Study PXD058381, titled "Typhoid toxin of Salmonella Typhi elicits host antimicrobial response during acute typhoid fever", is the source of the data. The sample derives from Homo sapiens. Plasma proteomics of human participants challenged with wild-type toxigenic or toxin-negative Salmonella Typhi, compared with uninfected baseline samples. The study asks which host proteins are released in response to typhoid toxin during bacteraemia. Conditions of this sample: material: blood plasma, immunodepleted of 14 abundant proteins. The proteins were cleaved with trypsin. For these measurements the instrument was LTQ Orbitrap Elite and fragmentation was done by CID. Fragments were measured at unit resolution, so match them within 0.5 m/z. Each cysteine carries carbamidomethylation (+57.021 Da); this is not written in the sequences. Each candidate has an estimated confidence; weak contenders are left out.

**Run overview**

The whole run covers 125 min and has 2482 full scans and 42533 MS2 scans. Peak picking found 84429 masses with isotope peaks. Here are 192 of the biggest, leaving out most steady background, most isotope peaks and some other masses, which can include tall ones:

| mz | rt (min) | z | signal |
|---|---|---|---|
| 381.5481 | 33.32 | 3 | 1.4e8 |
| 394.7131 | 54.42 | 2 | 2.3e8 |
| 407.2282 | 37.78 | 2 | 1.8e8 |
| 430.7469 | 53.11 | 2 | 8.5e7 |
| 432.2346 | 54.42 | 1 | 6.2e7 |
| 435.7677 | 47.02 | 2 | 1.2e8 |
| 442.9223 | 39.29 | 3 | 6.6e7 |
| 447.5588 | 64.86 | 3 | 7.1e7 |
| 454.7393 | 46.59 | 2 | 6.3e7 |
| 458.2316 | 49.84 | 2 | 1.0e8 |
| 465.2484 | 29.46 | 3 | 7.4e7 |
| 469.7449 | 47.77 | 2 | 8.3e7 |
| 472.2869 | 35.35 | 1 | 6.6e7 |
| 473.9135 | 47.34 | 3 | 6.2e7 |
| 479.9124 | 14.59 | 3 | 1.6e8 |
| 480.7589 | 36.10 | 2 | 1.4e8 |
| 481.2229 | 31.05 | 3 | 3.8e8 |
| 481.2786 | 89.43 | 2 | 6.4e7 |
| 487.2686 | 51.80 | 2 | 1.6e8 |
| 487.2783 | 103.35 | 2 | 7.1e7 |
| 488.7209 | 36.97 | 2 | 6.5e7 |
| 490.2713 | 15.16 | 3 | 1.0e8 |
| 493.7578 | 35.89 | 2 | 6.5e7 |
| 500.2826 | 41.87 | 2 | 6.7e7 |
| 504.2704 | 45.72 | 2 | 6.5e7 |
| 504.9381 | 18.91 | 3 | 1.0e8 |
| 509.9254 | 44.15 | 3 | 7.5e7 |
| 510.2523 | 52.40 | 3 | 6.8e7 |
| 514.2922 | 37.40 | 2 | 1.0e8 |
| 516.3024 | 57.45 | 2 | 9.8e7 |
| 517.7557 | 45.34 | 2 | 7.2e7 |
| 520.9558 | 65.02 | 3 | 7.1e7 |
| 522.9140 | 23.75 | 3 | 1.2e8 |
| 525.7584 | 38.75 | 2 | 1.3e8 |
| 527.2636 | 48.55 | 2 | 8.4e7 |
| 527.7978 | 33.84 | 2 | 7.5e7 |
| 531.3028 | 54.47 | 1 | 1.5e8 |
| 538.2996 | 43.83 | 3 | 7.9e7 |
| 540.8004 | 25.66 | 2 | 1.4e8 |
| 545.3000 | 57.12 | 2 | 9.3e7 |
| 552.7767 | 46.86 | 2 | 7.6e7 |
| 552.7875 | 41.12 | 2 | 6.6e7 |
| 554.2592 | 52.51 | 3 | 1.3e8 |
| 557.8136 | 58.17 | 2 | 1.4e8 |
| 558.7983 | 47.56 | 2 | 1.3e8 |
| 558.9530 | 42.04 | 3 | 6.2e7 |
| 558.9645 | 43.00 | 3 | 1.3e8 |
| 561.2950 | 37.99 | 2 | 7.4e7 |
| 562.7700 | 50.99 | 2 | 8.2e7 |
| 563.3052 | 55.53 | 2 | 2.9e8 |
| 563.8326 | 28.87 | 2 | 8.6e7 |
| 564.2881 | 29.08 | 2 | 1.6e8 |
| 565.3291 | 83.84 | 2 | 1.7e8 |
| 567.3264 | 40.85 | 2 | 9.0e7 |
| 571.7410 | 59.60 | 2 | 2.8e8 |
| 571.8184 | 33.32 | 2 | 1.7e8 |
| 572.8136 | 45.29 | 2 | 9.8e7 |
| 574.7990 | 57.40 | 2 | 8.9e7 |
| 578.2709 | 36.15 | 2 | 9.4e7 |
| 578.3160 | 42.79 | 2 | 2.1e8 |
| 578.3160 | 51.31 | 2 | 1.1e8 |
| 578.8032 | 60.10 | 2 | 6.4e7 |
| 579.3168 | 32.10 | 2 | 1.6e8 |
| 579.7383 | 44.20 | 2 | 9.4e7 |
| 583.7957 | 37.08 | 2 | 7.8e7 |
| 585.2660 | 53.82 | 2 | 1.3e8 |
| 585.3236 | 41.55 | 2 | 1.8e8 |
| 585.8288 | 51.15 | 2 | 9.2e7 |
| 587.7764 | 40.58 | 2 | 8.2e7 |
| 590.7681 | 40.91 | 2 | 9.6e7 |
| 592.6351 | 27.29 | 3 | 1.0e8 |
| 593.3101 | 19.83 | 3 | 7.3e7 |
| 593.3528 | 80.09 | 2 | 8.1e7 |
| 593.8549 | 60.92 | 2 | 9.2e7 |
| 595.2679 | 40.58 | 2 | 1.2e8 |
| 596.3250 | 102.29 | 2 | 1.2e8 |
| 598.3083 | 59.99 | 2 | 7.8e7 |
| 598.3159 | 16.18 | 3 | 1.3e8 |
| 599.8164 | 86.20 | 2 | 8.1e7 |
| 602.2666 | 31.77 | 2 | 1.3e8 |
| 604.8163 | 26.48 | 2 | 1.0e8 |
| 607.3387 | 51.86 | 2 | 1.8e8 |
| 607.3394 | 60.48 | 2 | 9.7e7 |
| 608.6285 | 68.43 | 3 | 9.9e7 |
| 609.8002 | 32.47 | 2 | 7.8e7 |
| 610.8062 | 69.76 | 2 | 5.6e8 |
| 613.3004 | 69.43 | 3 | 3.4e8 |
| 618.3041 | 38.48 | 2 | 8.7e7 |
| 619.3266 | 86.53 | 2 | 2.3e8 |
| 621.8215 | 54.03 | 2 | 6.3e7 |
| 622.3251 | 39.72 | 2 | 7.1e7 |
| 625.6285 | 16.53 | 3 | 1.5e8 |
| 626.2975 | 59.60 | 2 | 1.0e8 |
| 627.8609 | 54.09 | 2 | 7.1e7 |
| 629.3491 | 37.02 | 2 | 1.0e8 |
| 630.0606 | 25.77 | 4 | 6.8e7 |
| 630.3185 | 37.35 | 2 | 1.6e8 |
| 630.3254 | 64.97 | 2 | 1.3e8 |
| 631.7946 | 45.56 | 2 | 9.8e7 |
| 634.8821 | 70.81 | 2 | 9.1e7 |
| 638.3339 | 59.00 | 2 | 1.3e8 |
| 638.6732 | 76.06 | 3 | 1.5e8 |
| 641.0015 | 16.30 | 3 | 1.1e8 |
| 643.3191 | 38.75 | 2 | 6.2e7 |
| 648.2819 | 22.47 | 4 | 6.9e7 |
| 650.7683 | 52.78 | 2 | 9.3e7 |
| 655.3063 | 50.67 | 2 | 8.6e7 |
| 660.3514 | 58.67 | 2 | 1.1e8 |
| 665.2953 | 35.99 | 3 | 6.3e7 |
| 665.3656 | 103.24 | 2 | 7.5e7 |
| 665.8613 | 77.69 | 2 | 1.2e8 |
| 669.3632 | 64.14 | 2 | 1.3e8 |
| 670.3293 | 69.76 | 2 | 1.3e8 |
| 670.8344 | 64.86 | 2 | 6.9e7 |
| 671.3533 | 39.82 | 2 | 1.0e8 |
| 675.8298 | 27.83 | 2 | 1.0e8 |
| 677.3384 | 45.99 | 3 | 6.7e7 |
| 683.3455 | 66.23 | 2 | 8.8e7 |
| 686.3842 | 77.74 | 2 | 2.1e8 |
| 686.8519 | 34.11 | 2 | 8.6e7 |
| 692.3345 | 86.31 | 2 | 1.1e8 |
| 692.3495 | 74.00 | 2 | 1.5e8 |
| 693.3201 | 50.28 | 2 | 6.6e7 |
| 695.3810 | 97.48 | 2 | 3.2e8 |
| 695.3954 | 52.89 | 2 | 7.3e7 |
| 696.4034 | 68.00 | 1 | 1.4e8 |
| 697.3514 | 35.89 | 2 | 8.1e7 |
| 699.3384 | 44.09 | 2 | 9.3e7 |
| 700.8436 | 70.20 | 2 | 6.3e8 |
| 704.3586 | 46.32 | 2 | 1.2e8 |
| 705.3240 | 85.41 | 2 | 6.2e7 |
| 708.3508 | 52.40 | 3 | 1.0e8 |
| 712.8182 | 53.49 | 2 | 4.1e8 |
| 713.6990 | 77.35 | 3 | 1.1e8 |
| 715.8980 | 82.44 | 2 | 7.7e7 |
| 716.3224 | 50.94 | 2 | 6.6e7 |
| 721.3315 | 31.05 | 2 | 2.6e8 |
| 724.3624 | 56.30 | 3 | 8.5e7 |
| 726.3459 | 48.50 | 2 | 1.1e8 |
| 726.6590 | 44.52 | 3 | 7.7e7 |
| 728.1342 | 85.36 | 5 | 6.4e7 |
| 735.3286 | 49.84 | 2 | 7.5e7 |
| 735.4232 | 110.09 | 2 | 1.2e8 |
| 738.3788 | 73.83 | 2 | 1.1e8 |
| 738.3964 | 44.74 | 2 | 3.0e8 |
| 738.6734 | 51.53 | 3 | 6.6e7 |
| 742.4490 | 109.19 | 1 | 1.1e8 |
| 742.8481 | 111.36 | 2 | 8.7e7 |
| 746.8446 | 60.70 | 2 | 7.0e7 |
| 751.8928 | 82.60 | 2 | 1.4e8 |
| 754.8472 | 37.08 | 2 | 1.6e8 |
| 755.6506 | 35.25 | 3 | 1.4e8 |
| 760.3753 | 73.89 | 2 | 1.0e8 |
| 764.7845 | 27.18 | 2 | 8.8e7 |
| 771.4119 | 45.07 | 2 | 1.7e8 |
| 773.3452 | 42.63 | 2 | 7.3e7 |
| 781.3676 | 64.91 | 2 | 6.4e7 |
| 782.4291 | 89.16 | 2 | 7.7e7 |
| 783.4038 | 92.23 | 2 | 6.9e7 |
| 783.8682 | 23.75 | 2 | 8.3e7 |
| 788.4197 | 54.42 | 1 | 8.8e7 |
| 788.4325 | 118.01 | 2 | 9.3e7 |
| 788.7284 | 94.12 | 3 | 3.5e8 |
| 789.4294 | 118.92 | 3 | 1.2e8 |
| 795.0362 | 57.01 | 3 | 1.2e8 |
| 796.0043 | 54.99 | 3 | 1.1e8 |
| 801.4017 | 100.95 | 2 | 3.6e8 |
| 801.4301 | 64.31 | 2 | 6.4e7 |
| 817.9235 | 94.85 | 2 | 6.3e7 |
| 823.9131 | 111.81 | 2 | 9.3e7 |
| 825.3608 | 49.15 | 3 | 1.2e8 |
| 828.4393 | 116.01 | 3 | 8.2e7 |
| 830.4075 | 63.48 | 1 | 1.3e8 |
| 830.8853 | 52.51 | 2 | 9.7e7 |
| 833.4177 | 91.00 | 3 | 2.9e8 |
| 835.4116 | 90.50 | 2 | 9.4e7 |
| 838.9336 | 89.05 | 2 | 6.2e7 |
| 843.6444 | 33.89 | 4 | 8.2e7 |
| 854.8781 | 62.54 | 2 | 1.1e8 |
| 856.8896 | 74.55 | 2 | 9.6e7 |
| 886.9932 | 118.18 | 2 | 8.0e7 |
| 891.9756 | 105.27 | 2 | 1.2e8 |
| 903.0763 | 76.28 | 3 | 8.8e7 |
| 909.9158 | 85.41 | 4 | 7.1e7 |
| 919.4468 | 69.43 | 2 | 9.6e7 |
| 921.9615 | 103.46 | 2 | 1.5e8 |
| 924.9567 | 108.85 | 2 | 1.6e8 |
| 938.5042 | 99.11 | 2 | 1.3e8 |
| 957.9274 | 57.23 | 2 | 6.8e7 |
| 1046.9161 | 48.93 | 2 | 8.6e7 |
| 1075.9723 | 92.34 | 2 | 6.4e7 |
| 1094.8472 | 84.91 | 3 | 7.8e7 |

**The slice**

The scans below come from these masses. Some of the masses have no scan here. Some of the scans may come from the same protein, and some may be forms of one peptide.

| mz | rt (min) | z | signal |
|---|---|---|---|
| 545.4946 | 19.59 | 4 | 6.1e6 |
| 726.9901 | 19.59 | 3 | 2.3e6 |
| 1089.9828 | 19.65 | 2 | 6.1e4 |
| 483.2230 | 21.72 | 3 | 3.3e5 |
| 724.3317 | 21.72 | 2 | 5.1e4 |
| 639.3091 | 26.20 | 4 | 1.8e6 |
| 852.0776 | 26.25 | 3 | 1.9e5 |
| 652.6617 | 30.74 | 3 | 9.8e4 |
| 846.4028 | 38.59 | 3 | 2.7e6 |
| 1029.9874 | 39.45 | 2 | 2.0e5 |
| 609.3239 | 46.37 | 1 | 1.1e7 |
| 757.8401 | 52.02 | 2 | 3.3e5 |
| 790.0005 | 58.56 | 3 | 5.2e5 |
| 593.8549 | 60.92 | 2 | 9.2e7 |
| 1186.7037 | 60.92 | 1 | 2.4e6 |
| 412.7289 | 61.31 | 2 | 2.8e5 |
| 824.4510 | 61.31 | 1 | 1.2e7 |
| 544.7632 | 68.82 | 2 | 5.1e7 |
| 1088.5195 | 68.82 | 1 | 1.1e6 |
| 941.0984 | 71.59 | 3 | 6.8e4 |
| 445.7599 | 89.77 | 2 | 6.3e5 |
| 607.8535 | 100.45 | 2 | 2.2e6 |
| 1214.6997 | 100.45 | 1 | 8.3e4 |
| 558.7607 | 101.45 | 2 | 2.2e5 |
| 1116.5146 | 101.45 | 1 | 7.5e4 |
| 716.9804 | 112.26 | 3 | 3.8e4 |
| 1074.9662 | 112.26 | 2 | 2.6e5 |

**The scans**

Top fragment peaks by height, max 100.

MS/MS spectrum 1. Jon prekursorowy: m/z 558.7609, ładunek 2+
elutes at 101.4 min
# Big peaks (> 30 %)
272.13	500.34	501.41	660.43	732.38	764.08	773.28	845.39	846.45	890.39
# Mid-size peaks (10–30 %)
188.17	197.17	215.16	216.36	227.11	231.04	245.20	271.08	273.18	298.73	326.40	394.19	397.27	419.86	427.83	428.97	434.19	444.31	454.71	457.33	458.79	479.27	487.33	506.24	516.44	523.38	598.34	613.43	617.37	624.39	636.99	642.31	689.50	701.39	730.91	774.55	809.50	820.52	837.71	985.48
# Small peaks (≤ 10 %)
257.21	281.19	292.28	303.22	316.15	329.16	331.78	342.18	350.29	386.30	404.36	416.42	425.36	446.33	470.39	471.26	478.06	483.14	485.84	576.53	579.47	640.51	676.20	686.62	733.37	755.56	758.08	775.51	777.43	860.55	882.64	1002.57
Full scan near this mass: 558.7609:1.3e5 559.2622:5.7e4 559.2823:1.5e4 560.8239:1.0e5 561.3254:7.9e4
Call: (+27.99)-WELCDIPR (prob. 0.90)
From: Plasminogen (PLG, P00747)
Peak assignments: [(272.13, "y_2"), (660.43, "y_5"), (845.39, "b_6"), (773.28, "y_6"), (500.34, "y_4"), (732.38, "b_5"), (457.33, "b_3"), (215.16, "b_1"), (617.37, "b_4"), (733.37, "b_5 M+1"), (316.15, "a_2")]

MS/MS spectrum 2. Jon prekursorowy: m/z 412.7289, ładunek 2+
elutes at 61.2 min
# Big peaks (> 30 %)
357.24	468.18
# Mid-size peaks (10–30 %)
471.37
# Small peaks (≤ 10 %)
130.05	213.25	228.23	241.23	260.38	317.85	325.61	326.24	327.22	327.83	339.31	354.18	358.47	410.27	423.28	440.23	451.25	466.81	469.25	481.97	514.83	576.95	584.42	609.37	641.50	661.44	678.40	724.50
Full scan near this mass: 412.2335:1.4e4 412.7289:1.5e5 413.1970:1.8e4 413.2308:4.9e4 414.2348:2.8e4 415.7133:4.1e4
Call: (-17.03)-QELNPLK (prob. 0.99)
From: Extracellular glycoprotein lacritin (LACRT, Q9GZZ8)
Peak assignments: [(357.24, "y_3"), (468.18, "b_4"), (471.37, "y_4"), (354.18, "b_3"), (440.23, "a_4"), (326.24, "a_3"), (469.25, "b_4 M+1"), (241.23, "b_2"), (584.42, "y_5"), (678.40, "b_6")]

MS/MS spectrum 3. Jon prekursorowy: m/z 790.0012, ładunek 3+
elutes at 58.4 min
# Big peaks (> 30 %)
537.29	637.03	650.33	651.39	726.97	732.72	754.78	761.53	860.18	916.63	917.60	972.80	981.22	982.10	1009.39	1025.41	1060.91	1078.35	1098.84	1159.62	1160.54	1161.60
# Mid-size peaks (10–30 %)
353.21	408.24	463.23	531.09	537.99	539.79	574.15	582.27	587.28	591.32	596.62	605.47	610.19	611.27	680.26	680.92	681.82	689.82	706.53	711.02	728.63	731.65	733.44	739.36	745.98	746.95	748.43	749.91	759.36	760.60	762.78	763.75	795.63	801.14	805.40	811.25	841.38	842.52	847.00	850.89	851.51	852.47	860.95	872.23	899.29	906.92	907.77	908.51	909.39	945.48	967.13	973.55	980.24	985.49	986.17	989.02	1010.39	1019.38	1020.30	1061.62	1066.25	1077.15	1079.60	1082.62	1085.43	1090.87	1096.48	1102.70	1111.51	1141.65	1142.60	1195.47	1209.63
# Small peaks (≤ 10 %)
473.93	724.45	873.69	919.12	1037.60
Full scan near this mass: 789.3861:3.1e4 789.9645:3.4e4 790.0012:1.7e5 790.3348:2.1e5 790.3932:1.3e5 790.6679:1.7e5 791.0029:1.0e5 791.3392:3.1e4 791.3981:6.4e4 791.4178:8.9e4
Call: ATFGCHDGYSLD(-18.01)GPEEIECTK (prob. 0.60) / ATFGCHDGYSLDGPEE(-18.01)IECTK (prob. 0.15) / ATFGCHDGYSLDGPE(-18.01)EIECTK (prob. 0.10)
The peaks do not settle the modification site.
From: Beta-2-glycoprotein 1 (APOH, P02749)
Peak assignments (first sequence): [(1098.84, "y_19^2"), (537.29, "y_4 or b_5"), (860.18, "b_16^2"), (916.63, "y_16^2 or b_17^2"), (1159.62, "y_10"), (1025.41, "y_18^2"), (1009.39, "b_9"), (650.33, "y_5"), (981.22, "b_18^2"), (732.72, "y_19^3"), (637.03, "y_11^2"), (1160.54, "y_10 M+1"), (1060.91, "b_19^2"), (651.39, "y_5 M+1"), (408.24, "y_3"), (1010.39, "b_9 M+1"), (1096.48, "b_10"), (1209.63, "b_11"), (605.47, "b_11^2"), (680.26, "y_12^2"), (1111.51, "b_20^2"), (908.51, "y_7"), (795.63, "b_15^2")]

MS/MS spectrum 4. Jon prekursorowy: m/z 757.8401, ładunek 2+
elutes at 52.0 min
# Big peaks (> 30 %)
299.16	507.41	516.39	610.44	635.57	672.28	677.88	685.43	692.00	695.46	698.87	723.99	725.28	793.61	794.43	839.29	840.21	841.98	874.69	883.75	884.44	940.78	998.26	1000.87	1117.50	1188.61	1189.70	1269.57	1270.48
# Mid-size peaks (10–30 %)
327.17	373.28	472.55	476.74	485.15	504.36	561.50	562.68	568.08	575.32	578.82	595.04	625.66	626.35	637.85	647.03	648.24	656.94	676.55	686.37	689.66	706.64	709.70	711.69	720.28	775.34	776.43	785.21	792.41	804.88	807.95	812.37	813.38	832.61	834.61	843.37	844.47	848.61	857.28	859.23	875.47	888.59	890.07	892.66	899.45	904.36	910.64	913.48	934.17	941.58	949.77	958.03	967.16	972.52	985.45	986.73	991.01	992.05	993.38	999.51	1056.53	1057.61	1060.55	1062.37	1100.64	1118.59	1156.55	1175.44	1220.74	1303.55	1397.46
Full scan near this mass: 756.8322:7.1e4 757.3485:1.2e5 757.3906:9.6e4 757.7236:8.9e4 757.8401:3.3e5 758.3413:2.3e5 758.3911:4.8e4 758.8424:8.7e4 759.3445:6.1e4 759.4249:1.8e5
Call: YYAGGCSPHYILN (prob. 0.99)
From: Complement component C8 beta chain (C8B, P07358)
Peak assignments: [(692.00, "b_12^2"), (1188.61, "y_11"), (635.57, "b_11^2"), (1117.50, "y_10"), (1269.57, "b_11"), (1189.70, "y_11 M+1"), (299.16, "a_2"), (672.28, "b_6"), (595.04, "y_11^2"), (985.45, "y_8-H2O"), (993.38, "b_9"), (1118.59, "y_10 M+1"), (676.55, "y_12^2"), (843.37, "y_7"), (1060.55, "y_9"), (327.17, "b_2"), (1156.55, "b_10"), (504.36, "y_4-H2O")]

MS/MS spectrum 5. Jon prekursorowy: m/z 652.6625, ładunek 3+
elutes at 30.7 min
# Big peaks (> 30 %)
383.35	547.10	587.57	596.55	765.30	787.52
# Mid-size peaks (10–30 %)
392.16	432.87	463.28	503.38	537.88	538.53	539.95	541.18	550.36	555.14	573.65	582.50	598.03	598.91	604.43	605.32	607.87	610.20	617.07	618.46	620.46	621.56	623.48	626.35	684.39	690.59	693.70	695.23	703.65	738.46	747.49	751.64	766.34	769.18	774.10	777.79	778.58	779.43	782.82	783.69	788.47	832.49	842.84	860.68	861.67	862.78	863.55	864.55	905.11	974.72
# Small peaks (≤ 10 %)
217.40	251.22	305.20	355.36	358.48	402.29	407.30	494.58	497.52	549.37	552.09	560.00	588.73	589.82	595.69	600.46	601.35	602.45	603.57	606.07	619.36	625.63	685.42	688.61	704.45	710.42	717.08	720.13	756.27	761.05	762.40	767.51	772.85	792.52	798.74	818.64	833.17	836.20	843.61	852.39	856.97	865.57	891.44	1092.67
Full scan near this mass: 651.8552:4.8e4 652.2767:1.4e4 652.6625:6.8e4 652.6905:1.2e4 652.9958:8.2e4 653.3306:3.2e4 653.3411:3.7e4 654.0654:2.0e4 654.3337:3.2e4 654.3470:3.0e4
Call: RLLPGPQENSVQSSACGR (prob. 0.99)
From: A disintegrin and metalloproteinase with thrombospondin motifs 13 (ADAMTS13, Q76LX8)
Peak assignments: [(787.52, "y_15^2"), (765.30, "y_7"), (596.55, "b_11^2"), (587.57, "b_11-H2O^2"), (547.10, "b_10^2"), (383.35, "b_3"), (392.16, "y_3"), (550.36, "y_5"), (598.03, "y_11^2"), (463.28, "y_4"), (503.38, "b_9^2"), (766.34, "y_7 M+1"), (710.42, "y_13^2"), (762.40, "b_7"), (1092.67, "b_10"), (355.36, "a_3")]

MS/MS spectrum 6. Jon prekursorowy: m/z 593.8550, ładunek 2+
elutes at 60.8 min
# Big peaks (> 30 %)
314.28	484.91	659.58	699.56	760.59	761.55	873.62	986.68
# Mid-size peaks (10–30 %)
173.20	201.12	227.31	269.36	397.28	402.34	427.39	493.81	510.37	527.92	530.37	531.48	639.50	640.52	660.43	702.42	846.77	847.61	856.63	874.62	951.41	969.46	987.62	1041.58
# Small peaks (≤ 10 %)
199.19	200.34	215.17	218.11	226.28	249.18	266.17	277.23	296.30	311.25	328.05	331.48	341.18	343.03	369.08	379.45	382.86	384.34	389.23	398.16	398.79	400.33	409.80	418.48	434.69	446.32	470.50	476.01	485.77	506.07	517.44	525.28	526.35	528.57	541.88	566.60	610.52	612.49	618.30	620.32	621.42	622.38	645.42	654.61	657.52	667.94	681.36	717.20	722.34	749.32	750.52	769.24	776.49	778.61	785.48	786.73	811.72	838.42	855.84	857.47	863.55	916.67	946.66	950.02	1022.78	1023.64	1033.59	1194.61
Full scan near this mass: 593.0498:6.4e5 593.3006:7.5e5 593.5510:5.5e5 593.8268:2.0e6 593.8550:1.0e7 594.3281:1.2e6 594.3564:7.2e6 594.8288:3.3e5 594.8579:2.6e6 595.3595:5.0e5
Call: SILLTEQALAK (prob. 0.99)
From: Extracellular glycoprotein lacritin (LACRT, Q9GZZ8)
Peak assignments: [(760.59, "y_7"), (873.62, "y_8"), (484.91, "y_9-H2O^2"), (986.68, "y_9"), (659.58, "y_6"), (314.28, "b_3"), (761.55, "y_7 M+1"), (493.81, "y_9^2"), (510.37, "b_5-H2O"), (530.37, "y_5"), (874.62, "y_8 M+1"), (660.43, "y_6 M+1"), (987.62, "y_9 M+1"), (427.39, "b_4"), (639.50, "b_6-H2O"), (173.20, "a_2"), (402.34, "y_4"), (201.12, "b_2"), (856.63, "b_8"), (531.48, "y_5 M+1"), (640.52, "b_6-H2O M+1"), (218.11, "y_2"), (657.52, "b_6"), (857.47, "b_8 M+1"), (785.48, "b_7"), (296.30, "b_3-H2O"), (384.34, "y_4-H2O")]

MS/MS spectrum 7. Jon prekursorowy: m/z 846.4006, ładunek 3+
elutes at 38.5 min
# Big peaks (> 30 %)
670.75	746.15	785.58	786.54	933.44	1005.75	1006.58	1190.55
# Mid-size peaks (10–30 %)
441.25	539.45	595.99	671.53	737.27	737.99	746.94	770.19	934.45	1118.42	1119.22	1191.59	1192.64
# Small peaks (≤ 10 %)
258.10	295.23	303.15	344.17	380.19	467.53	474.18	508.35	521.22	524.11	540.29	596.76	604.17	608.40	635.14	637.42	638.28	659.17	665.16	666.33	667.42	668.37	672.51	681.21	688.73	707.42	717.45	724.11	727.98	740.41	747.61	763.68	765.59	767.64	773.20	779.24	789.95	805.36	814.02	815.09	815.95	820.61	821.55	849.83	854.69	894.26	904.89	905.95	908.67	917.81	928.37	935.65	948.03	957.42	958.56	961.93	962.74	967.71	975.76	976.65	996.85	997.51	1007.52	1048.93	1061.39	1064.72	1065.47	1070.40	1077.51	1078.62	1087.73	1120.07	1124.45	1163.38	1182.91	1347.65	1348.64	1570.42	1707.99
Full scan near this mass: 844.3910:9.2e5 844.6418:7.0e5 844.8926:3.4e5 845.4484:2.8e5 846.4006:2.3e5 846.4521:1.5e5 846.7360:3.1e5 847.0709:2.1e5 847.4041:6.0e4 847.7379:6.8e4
Call: unknown

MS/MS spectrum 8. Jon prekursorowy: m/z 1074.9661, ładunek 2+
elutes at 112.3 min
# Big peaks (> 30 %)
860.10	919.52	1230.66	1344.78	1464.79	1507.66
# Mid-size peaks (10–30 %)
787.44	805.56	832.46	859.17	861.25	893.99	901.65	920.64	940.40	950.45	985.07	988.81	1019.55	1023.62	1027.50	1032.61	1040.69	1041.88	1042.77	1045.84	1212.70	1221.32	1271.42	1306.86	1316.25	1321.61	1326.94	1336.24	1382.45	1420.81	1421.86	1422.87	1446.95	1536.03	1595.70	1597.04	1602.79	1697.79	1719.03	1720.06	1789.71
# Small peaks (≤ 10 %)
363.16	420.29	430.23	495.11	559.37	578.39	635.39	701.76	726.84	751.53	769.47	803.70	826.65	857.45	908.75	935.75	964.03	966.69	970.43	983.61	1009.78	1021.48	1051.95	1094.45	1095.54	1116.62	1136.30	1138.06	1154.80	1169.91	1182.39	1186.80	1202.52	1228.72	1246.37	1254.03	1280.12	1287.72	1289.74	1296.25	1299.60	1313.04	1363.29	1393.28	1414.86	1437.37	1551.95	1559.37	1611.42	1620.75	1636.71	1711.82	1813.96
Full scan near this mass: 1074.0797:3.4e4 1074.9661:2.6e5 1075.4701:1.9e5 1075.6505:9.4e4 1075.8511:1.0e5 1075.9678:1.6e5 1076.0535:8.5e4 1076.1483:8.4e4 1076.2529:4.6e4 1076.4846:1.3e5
Call: YTTFEYPNTISFSCNTGF (prob. 0.99)
From: Beta-2-glycoprotein 1 (APOH, P02749)
Peak assignments: [(1230.66, "b_10"), (1344.78, "y_12"), (919.52, "y_8"), (1464.79, "b_12"), (1507.66, "y_13"), (1212.70, "b_10-H2O"), (787.44, "b_6-H2O"), (805.56, "b_6"), (1032.61, "y_9"), (920.64, "y_8 M+1"), (832.46, "y_7"), (1711.82, "b_14"), (420.29, "y_4-H2O"), (1551.95, "b_13"), (1636.71, "y_14"), (1116.62, "y_10-NH3"), (1289.74, "a_11"), (1299.60, "b_11-H2O")]

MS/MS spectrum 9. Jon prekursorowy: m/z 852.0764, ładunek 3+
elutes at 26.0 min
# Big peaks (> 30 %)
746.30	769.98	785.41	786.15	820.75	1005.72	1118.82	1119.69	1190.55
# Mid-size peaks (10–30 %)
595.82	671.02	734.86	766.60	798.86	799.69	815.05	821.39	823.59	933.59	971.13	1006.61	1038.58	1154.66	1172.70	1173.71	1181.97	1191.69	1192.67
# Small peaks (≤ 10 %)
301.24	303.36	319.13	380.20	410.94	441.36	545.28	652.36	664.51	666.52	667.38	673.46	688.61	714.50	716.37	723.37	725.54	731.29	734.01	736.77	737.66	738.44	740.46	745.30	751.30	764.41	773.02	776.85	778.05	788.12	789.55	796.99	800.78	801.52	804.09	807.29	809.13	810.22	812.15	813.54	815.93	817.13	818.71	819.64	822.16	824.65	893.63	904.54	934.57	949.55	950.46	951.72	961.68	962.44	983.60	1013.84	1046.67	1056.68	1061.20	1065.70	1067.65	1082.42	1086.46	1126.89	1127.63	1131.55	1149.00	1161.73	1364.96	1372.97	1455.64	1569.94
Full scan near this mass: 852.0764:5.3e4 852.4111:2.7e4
Call: CSAPEPSQKPPGKPCPGLAYEQR (prob. 0.90)
From: Properdin (CFP, P27918)
Peak assignments: [(1118.82, "y_20^2"), (1005.72, "y_18^2"), (785.41, "y_14^2"), (746.30, "y_20^3"), (769.98, "y_21^3"), (1190.55, "y_10"), (671.02, "y_18^3"), (1191.69, "y_10 M+1"), (933.59, "y_8"), (798.86, "y_22^3"), (1181.97, "b_22-H2O^2 or b_22-NH3^2"), (595.82, "y_10^2"), (934.57, "y_8 M+1"), (1455.64, "y_13-NH3"), (319.13, "b_3"), (303.36, "y_2"), (545.28, "b_5"), (1082.42, "b_10"), (1569.94, "y_14"), (688.61, "y_12^2")]

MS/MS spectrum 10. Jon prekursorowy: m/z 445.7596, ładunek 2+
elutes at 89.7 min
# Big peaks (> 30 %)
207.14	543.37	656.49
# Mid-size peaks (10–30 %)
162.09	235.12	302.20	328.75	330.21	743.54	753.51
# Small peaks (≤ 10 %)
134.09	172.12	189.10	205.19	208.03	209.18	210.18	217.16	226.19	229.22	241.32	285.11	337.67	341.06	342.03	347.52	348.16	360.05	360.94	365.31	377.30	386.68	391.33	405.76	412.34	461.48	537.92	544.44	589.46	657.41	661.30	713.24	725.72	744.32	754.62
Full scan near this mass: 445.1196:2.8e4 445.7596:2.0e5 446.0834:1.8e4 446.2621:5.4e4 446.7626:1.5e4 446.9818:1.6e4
Call: FSLLKPW (prob. 0.99)
From: Extracellular glycoprotein lacritin (LACRT, Q9GZZ8)
Peak assignments: [(656.49, "y_5"), (543.37, "y_4"), (207.14, "a_2"), (330.21, "b_3-H2O"), (743.54, "y_6"), (235.12, "b_2"), (302.20, "y_2"), (328.75, "y_5^2"), (461.48, "b_4"), (657.41, "y_5 M+1"), (348.16, "b_3"), (412.34, "y_3-H2O"), (544.44, "y_4 M+1")]

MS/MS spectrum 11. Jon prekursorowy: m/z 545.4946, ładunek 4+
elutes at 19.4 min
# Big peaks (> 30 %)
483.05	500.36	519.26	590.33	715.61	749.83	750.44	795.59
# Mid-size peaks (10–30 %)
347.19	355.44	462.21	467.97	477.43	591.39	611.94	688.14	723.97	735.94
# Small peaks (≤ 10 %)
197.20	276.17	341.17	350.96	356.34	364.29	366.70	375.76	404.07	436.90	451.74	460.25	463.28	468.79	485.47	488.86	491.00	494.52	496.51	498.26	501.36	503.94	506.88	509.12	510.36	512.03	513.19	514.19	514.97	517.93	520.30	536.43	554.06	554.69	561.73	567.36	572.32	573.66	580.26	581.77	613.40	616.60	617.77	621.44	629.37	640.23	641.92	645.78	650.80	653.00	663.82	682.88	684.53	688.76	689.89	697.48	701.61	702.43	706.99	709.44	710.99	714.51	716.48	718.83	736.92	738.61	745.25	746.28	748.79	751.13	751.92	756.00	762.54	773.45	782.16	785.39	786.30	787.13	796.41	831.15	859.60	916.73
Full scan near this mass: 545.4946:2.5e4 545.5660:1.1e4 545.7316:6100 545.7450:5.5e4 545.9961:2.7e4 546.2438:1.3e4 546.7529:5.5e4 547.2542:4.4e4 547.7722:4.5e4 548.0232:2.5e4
Call: TCNHPVPQHGGPFCAGDATR (prob. 0.99)
From: Properdin (CFP, P27918)
Peak assignments: [(715.61, "b_13^2"), (519.26, "y_5"), (590.33, "y_6"), (795.59, "b_14^2"), (750.44, "y_7"), (735.94, "y_14^2"), (462.21, "y_4"), (467.97, "b_8^2"), (477.43, "b_13^3"), (611.94, "b_17^3"), (347.19, "y_3"), (355.44, "b_6^2"), (591.39, "y_6 M+1"), (831.15, "b_15^2"), (640.23, "y_18^3"), (520.30, "y_5 M+1"), (513.19, "b_4"), (276.17, "y_2"), (572.32, "y_6-H2O"), (463.28, "y_4 M+1")]

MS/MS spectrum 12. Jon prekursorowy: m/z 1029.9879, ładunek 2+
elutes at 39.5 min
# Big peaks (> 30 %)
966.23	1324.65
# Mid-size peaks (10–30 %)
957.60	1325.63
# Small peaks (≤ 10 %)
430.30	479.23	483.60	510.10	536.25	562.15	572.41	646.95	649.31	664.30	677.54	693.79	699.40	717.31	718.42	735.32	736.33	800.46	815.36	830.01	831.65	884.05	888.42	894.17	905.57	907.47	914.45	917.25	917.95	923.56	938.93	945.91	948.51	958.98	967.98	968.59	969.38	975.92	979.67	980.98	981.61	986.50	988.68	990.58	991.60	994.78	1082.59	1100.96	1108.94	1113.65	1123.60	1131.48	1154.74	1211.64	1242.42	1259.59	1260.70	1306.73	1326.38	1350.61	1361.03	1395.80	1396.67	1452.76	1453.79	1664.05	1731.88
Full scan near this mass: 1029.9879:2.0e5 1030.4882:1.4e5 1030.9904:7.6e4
Call: AGPP(+15.99)GPNGAP(+15.99)GEPQPCLTGPR (prob. 0.70)
From: Ficolin-2 (FCN2, Q15485), if the peptide is right
Peak assignments: [(966.23, "y_19^2"), (1324.65, "y_12"), (1325.63, "y_12 M+1"), (735.32, "b_9"), (718.42, "b_9-NH3"), (800.46, "y_7"), (994.78, "y_20^2"), (717.31, "b_9-H2O"), (1259.59, "b_14"), (1395.80, "y_13"), (736.33, "b_9 M+1"), (1396.67, "y_13 M+1"), (1260.70, "b_14 M+1"), (1154.74, "y_10"), (905.57, "b_11"), (430.30, "y_4")]

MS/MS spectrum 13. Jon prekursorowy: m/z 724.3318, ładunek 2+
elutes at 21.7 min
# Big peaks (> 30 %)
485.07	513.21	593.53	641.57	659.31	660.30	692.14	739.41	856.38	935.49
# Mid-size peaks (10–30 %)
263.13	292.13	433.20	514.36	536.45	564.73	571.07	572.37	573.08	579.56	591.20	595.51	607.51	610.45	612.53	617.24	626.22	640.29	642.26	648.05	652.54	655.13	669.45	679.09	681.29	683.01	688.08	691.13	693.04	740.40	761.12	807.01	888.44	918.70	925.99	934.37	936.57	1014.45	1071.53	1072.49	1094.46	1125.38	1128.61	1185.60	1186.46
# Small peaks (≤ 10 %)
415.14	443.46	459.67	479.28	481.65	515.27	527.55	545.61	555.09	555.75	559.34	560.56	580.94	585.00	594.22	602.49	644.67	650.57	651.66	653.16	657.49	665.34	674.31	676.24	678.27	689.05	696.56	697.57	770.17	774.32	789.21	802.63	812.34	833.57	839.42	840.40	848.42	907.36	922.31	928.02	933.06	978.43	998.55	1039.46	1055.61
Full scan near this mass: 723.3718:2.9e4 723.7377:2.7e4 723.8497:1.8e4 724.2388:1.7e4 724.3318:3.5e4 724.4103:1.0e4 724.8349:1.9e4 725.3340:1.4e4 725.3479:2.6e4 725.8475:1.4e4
Call: TCNHPVPQHGGPF (prob. 0.99)
From: Properdin (CFP, P27918)
Peak assignments: [(935.49, "y_9"), (739.41, "y_7"), (513.21, "b_4"), (593.53, "b_11^2 or y_11^2"), (934.37, "b_8"), (936.57, "y_9 M+1"), (1071.53, "b_9"), (740.40, "y_7 M+1"), (642.26, "y_6"), (1186.46, "y_11"), (263.13, "y_2"), (1185.60, "b_11"), (1128.61, "b_10")]

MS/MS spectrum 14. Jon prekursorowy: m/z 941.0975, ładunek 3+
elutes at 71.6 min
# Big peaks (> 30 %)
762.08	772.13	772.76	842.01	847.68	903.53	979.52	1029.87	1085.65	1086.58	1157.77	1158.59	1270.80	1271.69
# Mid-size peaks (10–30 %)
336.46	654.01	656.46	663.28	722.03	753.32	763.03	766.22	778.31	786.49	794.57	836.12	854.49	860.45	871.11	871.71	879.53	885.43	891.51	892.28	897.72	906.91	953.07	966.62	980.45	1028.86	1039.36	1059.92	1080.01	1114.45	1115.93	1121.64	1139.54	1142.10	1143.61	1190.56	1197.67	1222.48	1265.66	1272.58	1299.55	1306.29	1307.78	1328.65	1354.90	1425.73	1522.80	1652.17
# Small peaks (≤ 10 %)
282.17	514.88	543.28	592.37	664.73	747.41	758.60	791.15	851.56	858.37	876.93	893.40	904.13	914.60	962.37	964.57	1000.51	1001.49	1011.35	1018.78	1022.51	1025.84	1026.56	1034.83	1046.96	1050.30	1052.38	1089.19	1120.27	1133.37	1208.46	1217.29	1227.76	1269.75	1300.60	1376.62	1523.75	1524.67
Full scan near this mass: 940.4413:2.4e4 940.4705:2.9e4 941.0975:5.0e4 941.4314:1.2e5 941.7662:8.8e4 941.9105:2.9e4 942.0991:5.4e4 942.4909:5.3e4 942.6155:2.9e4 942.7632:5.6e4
Call: LPAPEPCVGMSCPPGWGHLDATSAGEK (prob. 0.99)
From: A disintegrin and metalloproteinase with thrombospondin motifs 13 (ADAMTS13, Q76LX8)
Peak assignments: [(1157.77, "y_22^2"), (762.08, "y_15^2"), (847.68, "y_24^3"), (1270.80, "y_24^2"), (772.13, "y_22^3"), (842.01, "y_16^2"), (903.53, "y_26^3 or b_9-H2O"), (979.52, "y_19^2"), (1085.65, "y_11"), (1522.80, "y_15"), (778.31, "y_8"), (663.28, "y_7"), (1299.55, "b_12"), (891.51, "y_9"), (1354.90, "y_26^2"), (1425.73, "y_14"), (1328.65, "y_13"), (1115.93, "b_21^2"), (1222.48, "y_23^2"), (885.43, "y_17^2"), (1139.54, "b_11"), (1080.01, "b_20^2"), (1121.64, "b_11-H2O"), (1306.29, "y_25^2"), (282.17, "b_3"), (592.37, "y_6"), (1523.75, "y_15 M+1"), (1052.38, "b_10"), (664.73, "y_13^2"), (1300.60, "b_12 M+1"), (1022.51, "b_19^2"), (543.28, "y_11^2"), (514.88, "y_10^2")]

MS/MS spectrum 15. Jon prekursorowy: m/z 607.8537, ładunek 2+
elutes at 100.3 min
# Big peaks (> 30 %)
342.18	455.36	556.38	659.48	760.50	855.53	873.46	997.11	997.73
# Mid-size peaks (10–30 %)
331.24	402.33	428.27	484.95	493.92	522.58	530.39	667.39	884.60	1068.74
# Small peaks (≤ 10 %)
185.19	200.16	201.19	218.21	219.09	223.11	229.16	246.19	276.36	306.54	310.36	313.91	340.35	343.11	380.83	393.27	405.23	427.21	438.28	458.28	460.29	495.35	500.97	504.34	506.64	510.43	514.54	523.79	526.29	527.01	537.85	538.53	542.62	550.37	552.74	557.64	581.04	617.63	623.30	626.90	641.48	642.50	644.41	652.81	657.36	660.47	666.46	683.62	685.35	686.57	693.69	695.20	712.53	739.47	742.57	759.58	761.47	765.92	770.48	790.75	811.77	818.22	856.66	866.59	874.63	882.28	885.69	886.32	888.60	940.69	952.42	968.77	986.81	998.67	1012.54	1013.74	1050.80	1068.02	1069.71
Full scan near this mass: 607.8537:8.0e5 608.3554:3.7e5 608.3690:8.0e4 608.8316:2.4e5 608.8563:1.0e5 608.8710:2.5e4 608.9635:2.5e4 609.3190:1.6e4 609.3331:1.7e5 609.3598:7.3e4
Relative to scan 6, the neutral mass is about 28.00 Da heavier. Recurring here: scan 6's y_2, y_4, y_5, y_6, y_7, y_8 and y_9^2. Moved by the same mass: that scan's b_2 to 229.16, b_3 to 342.18, b_4 to 455.36, b_8 to 884.60.
Call: (+27.99)-SILLTEQALAK (prob. 0.90)
From: Extracellular glycoprotein lacritin (LACRT, Q9GZZ8)
Peak assignments: [(760.50, "y_7"), (873.46, "y_8"), (342.18, "b_3"), (997.73, "b_9"), (455.36, "b_4"), (659.48, "y_6"), (556.38, "b_5"), (667.39, "b_6-H2O"), (493.92, "y_9^2"), (884.60, "b_8"), (484.95, "y_9-H2O^2"), (402.33, "y_4"), (1068.74, "b_10"), (331.24, "y_3"), (530.39, "y_5"), (428.27, "y_8-H2O^2"), (761.47, "y_7 M+1"), (742.57, "y_7-H2O"), (218.21, "y_2"), (998.67, "b_9 M+1"), (229.16, "b_2"), (538.53, "b_5-H2O"), (874.63, "y_8 M+1"), (968.77, "y_9-H2O"), (660.47, "y_6 M+1"), (1069.71, "b_10 M+1"), (885.69, "b_8 M+1"), (866.59, "b_8-H2O")]

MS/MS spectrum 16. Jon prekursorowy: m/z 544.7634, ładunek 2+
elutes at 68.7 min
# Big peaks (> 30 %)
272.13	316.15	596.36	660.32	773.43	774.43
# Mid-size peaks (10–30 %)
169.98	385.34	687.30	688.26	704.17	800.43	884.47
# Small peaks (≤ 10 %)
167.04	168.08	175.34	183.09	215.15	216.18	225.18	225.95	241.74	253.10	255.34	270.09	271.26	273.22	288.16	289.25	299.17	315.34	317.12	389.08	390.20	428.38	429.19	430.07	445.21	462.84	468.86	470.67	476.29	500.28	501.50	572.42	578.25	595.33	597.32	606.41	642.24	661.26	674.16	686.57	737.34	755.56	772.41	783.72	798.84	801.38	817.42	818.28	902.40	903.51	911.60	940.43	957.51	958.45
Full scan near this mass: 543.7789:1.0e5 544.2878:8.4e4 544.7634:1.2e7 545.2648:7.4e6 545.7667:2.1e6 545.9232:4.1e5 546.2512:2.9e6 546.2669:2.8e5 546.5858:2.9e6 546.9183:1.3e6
Against scan 1, this peptide measures about 27.99 Da lighter. Shared peaks include scan 1's y_2, y_4, y_5 and y_6. Moved by the same mass: scan 1's b_3 to 429.19, b_5 to 704.17, b_6 to 817.42.
Call: WELCDIPR (prob. 0.99)
From: Plasminogen (PLG, P00747)
Peak assignments: [(773.43, "y_6"), (272.13, "y_2"), (660.32, "y_5"), (774.43, "y_6 M+1"), (316.15, "b_2"), (385.34, "y_3"), (884.47, "y_7-H2O"), (704.17, "b_5"), (429.19, "b_3"), (902.40, "y_7"), (500.28, "y_4"), (288.16, "a_2"), (661.26, "y_5 M+1"), (903.51, "y_7 M+1"), (430.07, "b_3 M+1"), (817.42, "b_6")]

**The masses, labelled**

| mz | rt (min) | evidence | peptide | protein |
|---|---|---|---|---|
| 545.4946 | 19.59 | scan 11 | TCNHPVPQHGGPFCAGDATR | CFP |
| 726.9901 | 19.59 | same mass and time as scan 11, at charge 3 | TCNHPVPQHGGPFCAGDATR | CFP |
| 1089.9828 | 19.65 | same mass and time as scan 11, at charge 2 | TCNHPVPQHGGPFCAGDATR | CFP |
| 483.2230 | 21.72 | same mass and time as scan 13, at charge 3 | TCNHPVPQHGGPF | CFP |
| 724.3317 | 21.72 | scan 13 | TCNHPVPQHGGPF | CFP |
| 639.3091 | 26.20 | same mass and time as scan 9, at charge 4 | CSAPEPSQKPPGKPCPGLAYEQR | CFP |
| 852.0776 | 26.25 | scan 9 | CSAPEPSQKPPGKPCPGLAYEQR | CFP |
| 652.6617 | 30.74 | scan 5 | RLLPGPQENSVQSSACGR | ADAMTS13 |
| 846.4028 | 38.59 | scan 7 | no label | - |
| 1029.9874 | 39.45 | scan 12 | AGPP(+15.99)GPNGAP(+15.99)GEPQPCLTGPR (uncertain) | FCN2, if the peptide is right |
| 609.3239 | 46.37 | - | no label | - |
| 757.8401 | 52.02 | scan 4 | YYAGGCSPHYILN | C8B |
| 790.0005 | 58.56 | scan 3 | ATFGCHDGYSLD(-18.01)GPEEIECTK (site uncertain) | APOH |
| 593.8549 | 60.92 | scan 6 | SILLTEQALAK | LACRT |
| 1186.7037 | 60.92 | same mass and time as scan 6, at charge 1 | SILLTEQALAK | LACRT |
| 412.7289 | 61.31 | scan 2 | (-17.03)-QELNPLK | LACRT |
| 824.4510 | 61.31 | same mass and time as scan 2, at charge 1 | (-17.03)-QELNPLK | LACRT |
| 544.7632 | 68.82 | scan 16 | WELCDIPR | PLG |
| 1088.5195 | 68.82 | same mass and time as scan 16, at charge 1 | WELCDIPR | PLG |
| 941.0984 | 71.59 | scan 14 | LPAPEPCVGMSCPPGWGHLDATSAGEK | ADAMTS13 |
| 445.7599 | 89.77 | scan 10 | FSLLKPW | LACRT |
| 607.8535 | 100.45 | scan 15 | (+27.99)-SILLTEQALAK | LACRT |
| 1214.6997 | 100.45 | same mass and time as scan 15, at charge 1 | (+27.99)-SILLTEQALAK | LACRT |
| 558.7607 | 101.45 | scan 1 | (+27.99)-WELCDIPR | PLG |
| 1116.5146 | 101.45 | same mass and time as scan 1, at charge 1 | (+27.99)-WELCDIPR | PLG |
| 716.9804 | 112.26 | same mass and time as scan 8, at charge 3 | YTTFEYPNTISFSCNTGF | APOH |
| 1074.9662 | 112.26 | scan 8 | YTTFEYPNTISFSCNTGF | APOH |

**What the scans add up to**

- Scans 2, 6, 10 and 15: 3 peptides of Extracellular glycoprotein lacritin (LACRT, Q9GZZ8). These scans cover residues 79-85, 91-101 and 131-137 of its 138 residues.
- Scans 3 and 8: 2 peptides of Beta-2-glycoprotein 1 (APOH, P02749). These scans cover residues 97-114 and 230-250 of its 345 residues.
- Scans 5 and 14: 2 peptides of A disintegrin and metalloproteinase with thrombospondin motifs 13 (ADAMTS13, Q76LX8). These scans cover residues 853-879 and 1177-1194 of its 1427 residues.
- Scans 9, 11 and 13: 3 peptides of Properdin (CFP, P27918). These scans cover residues 224-246 and 283-302 of its 469 residues.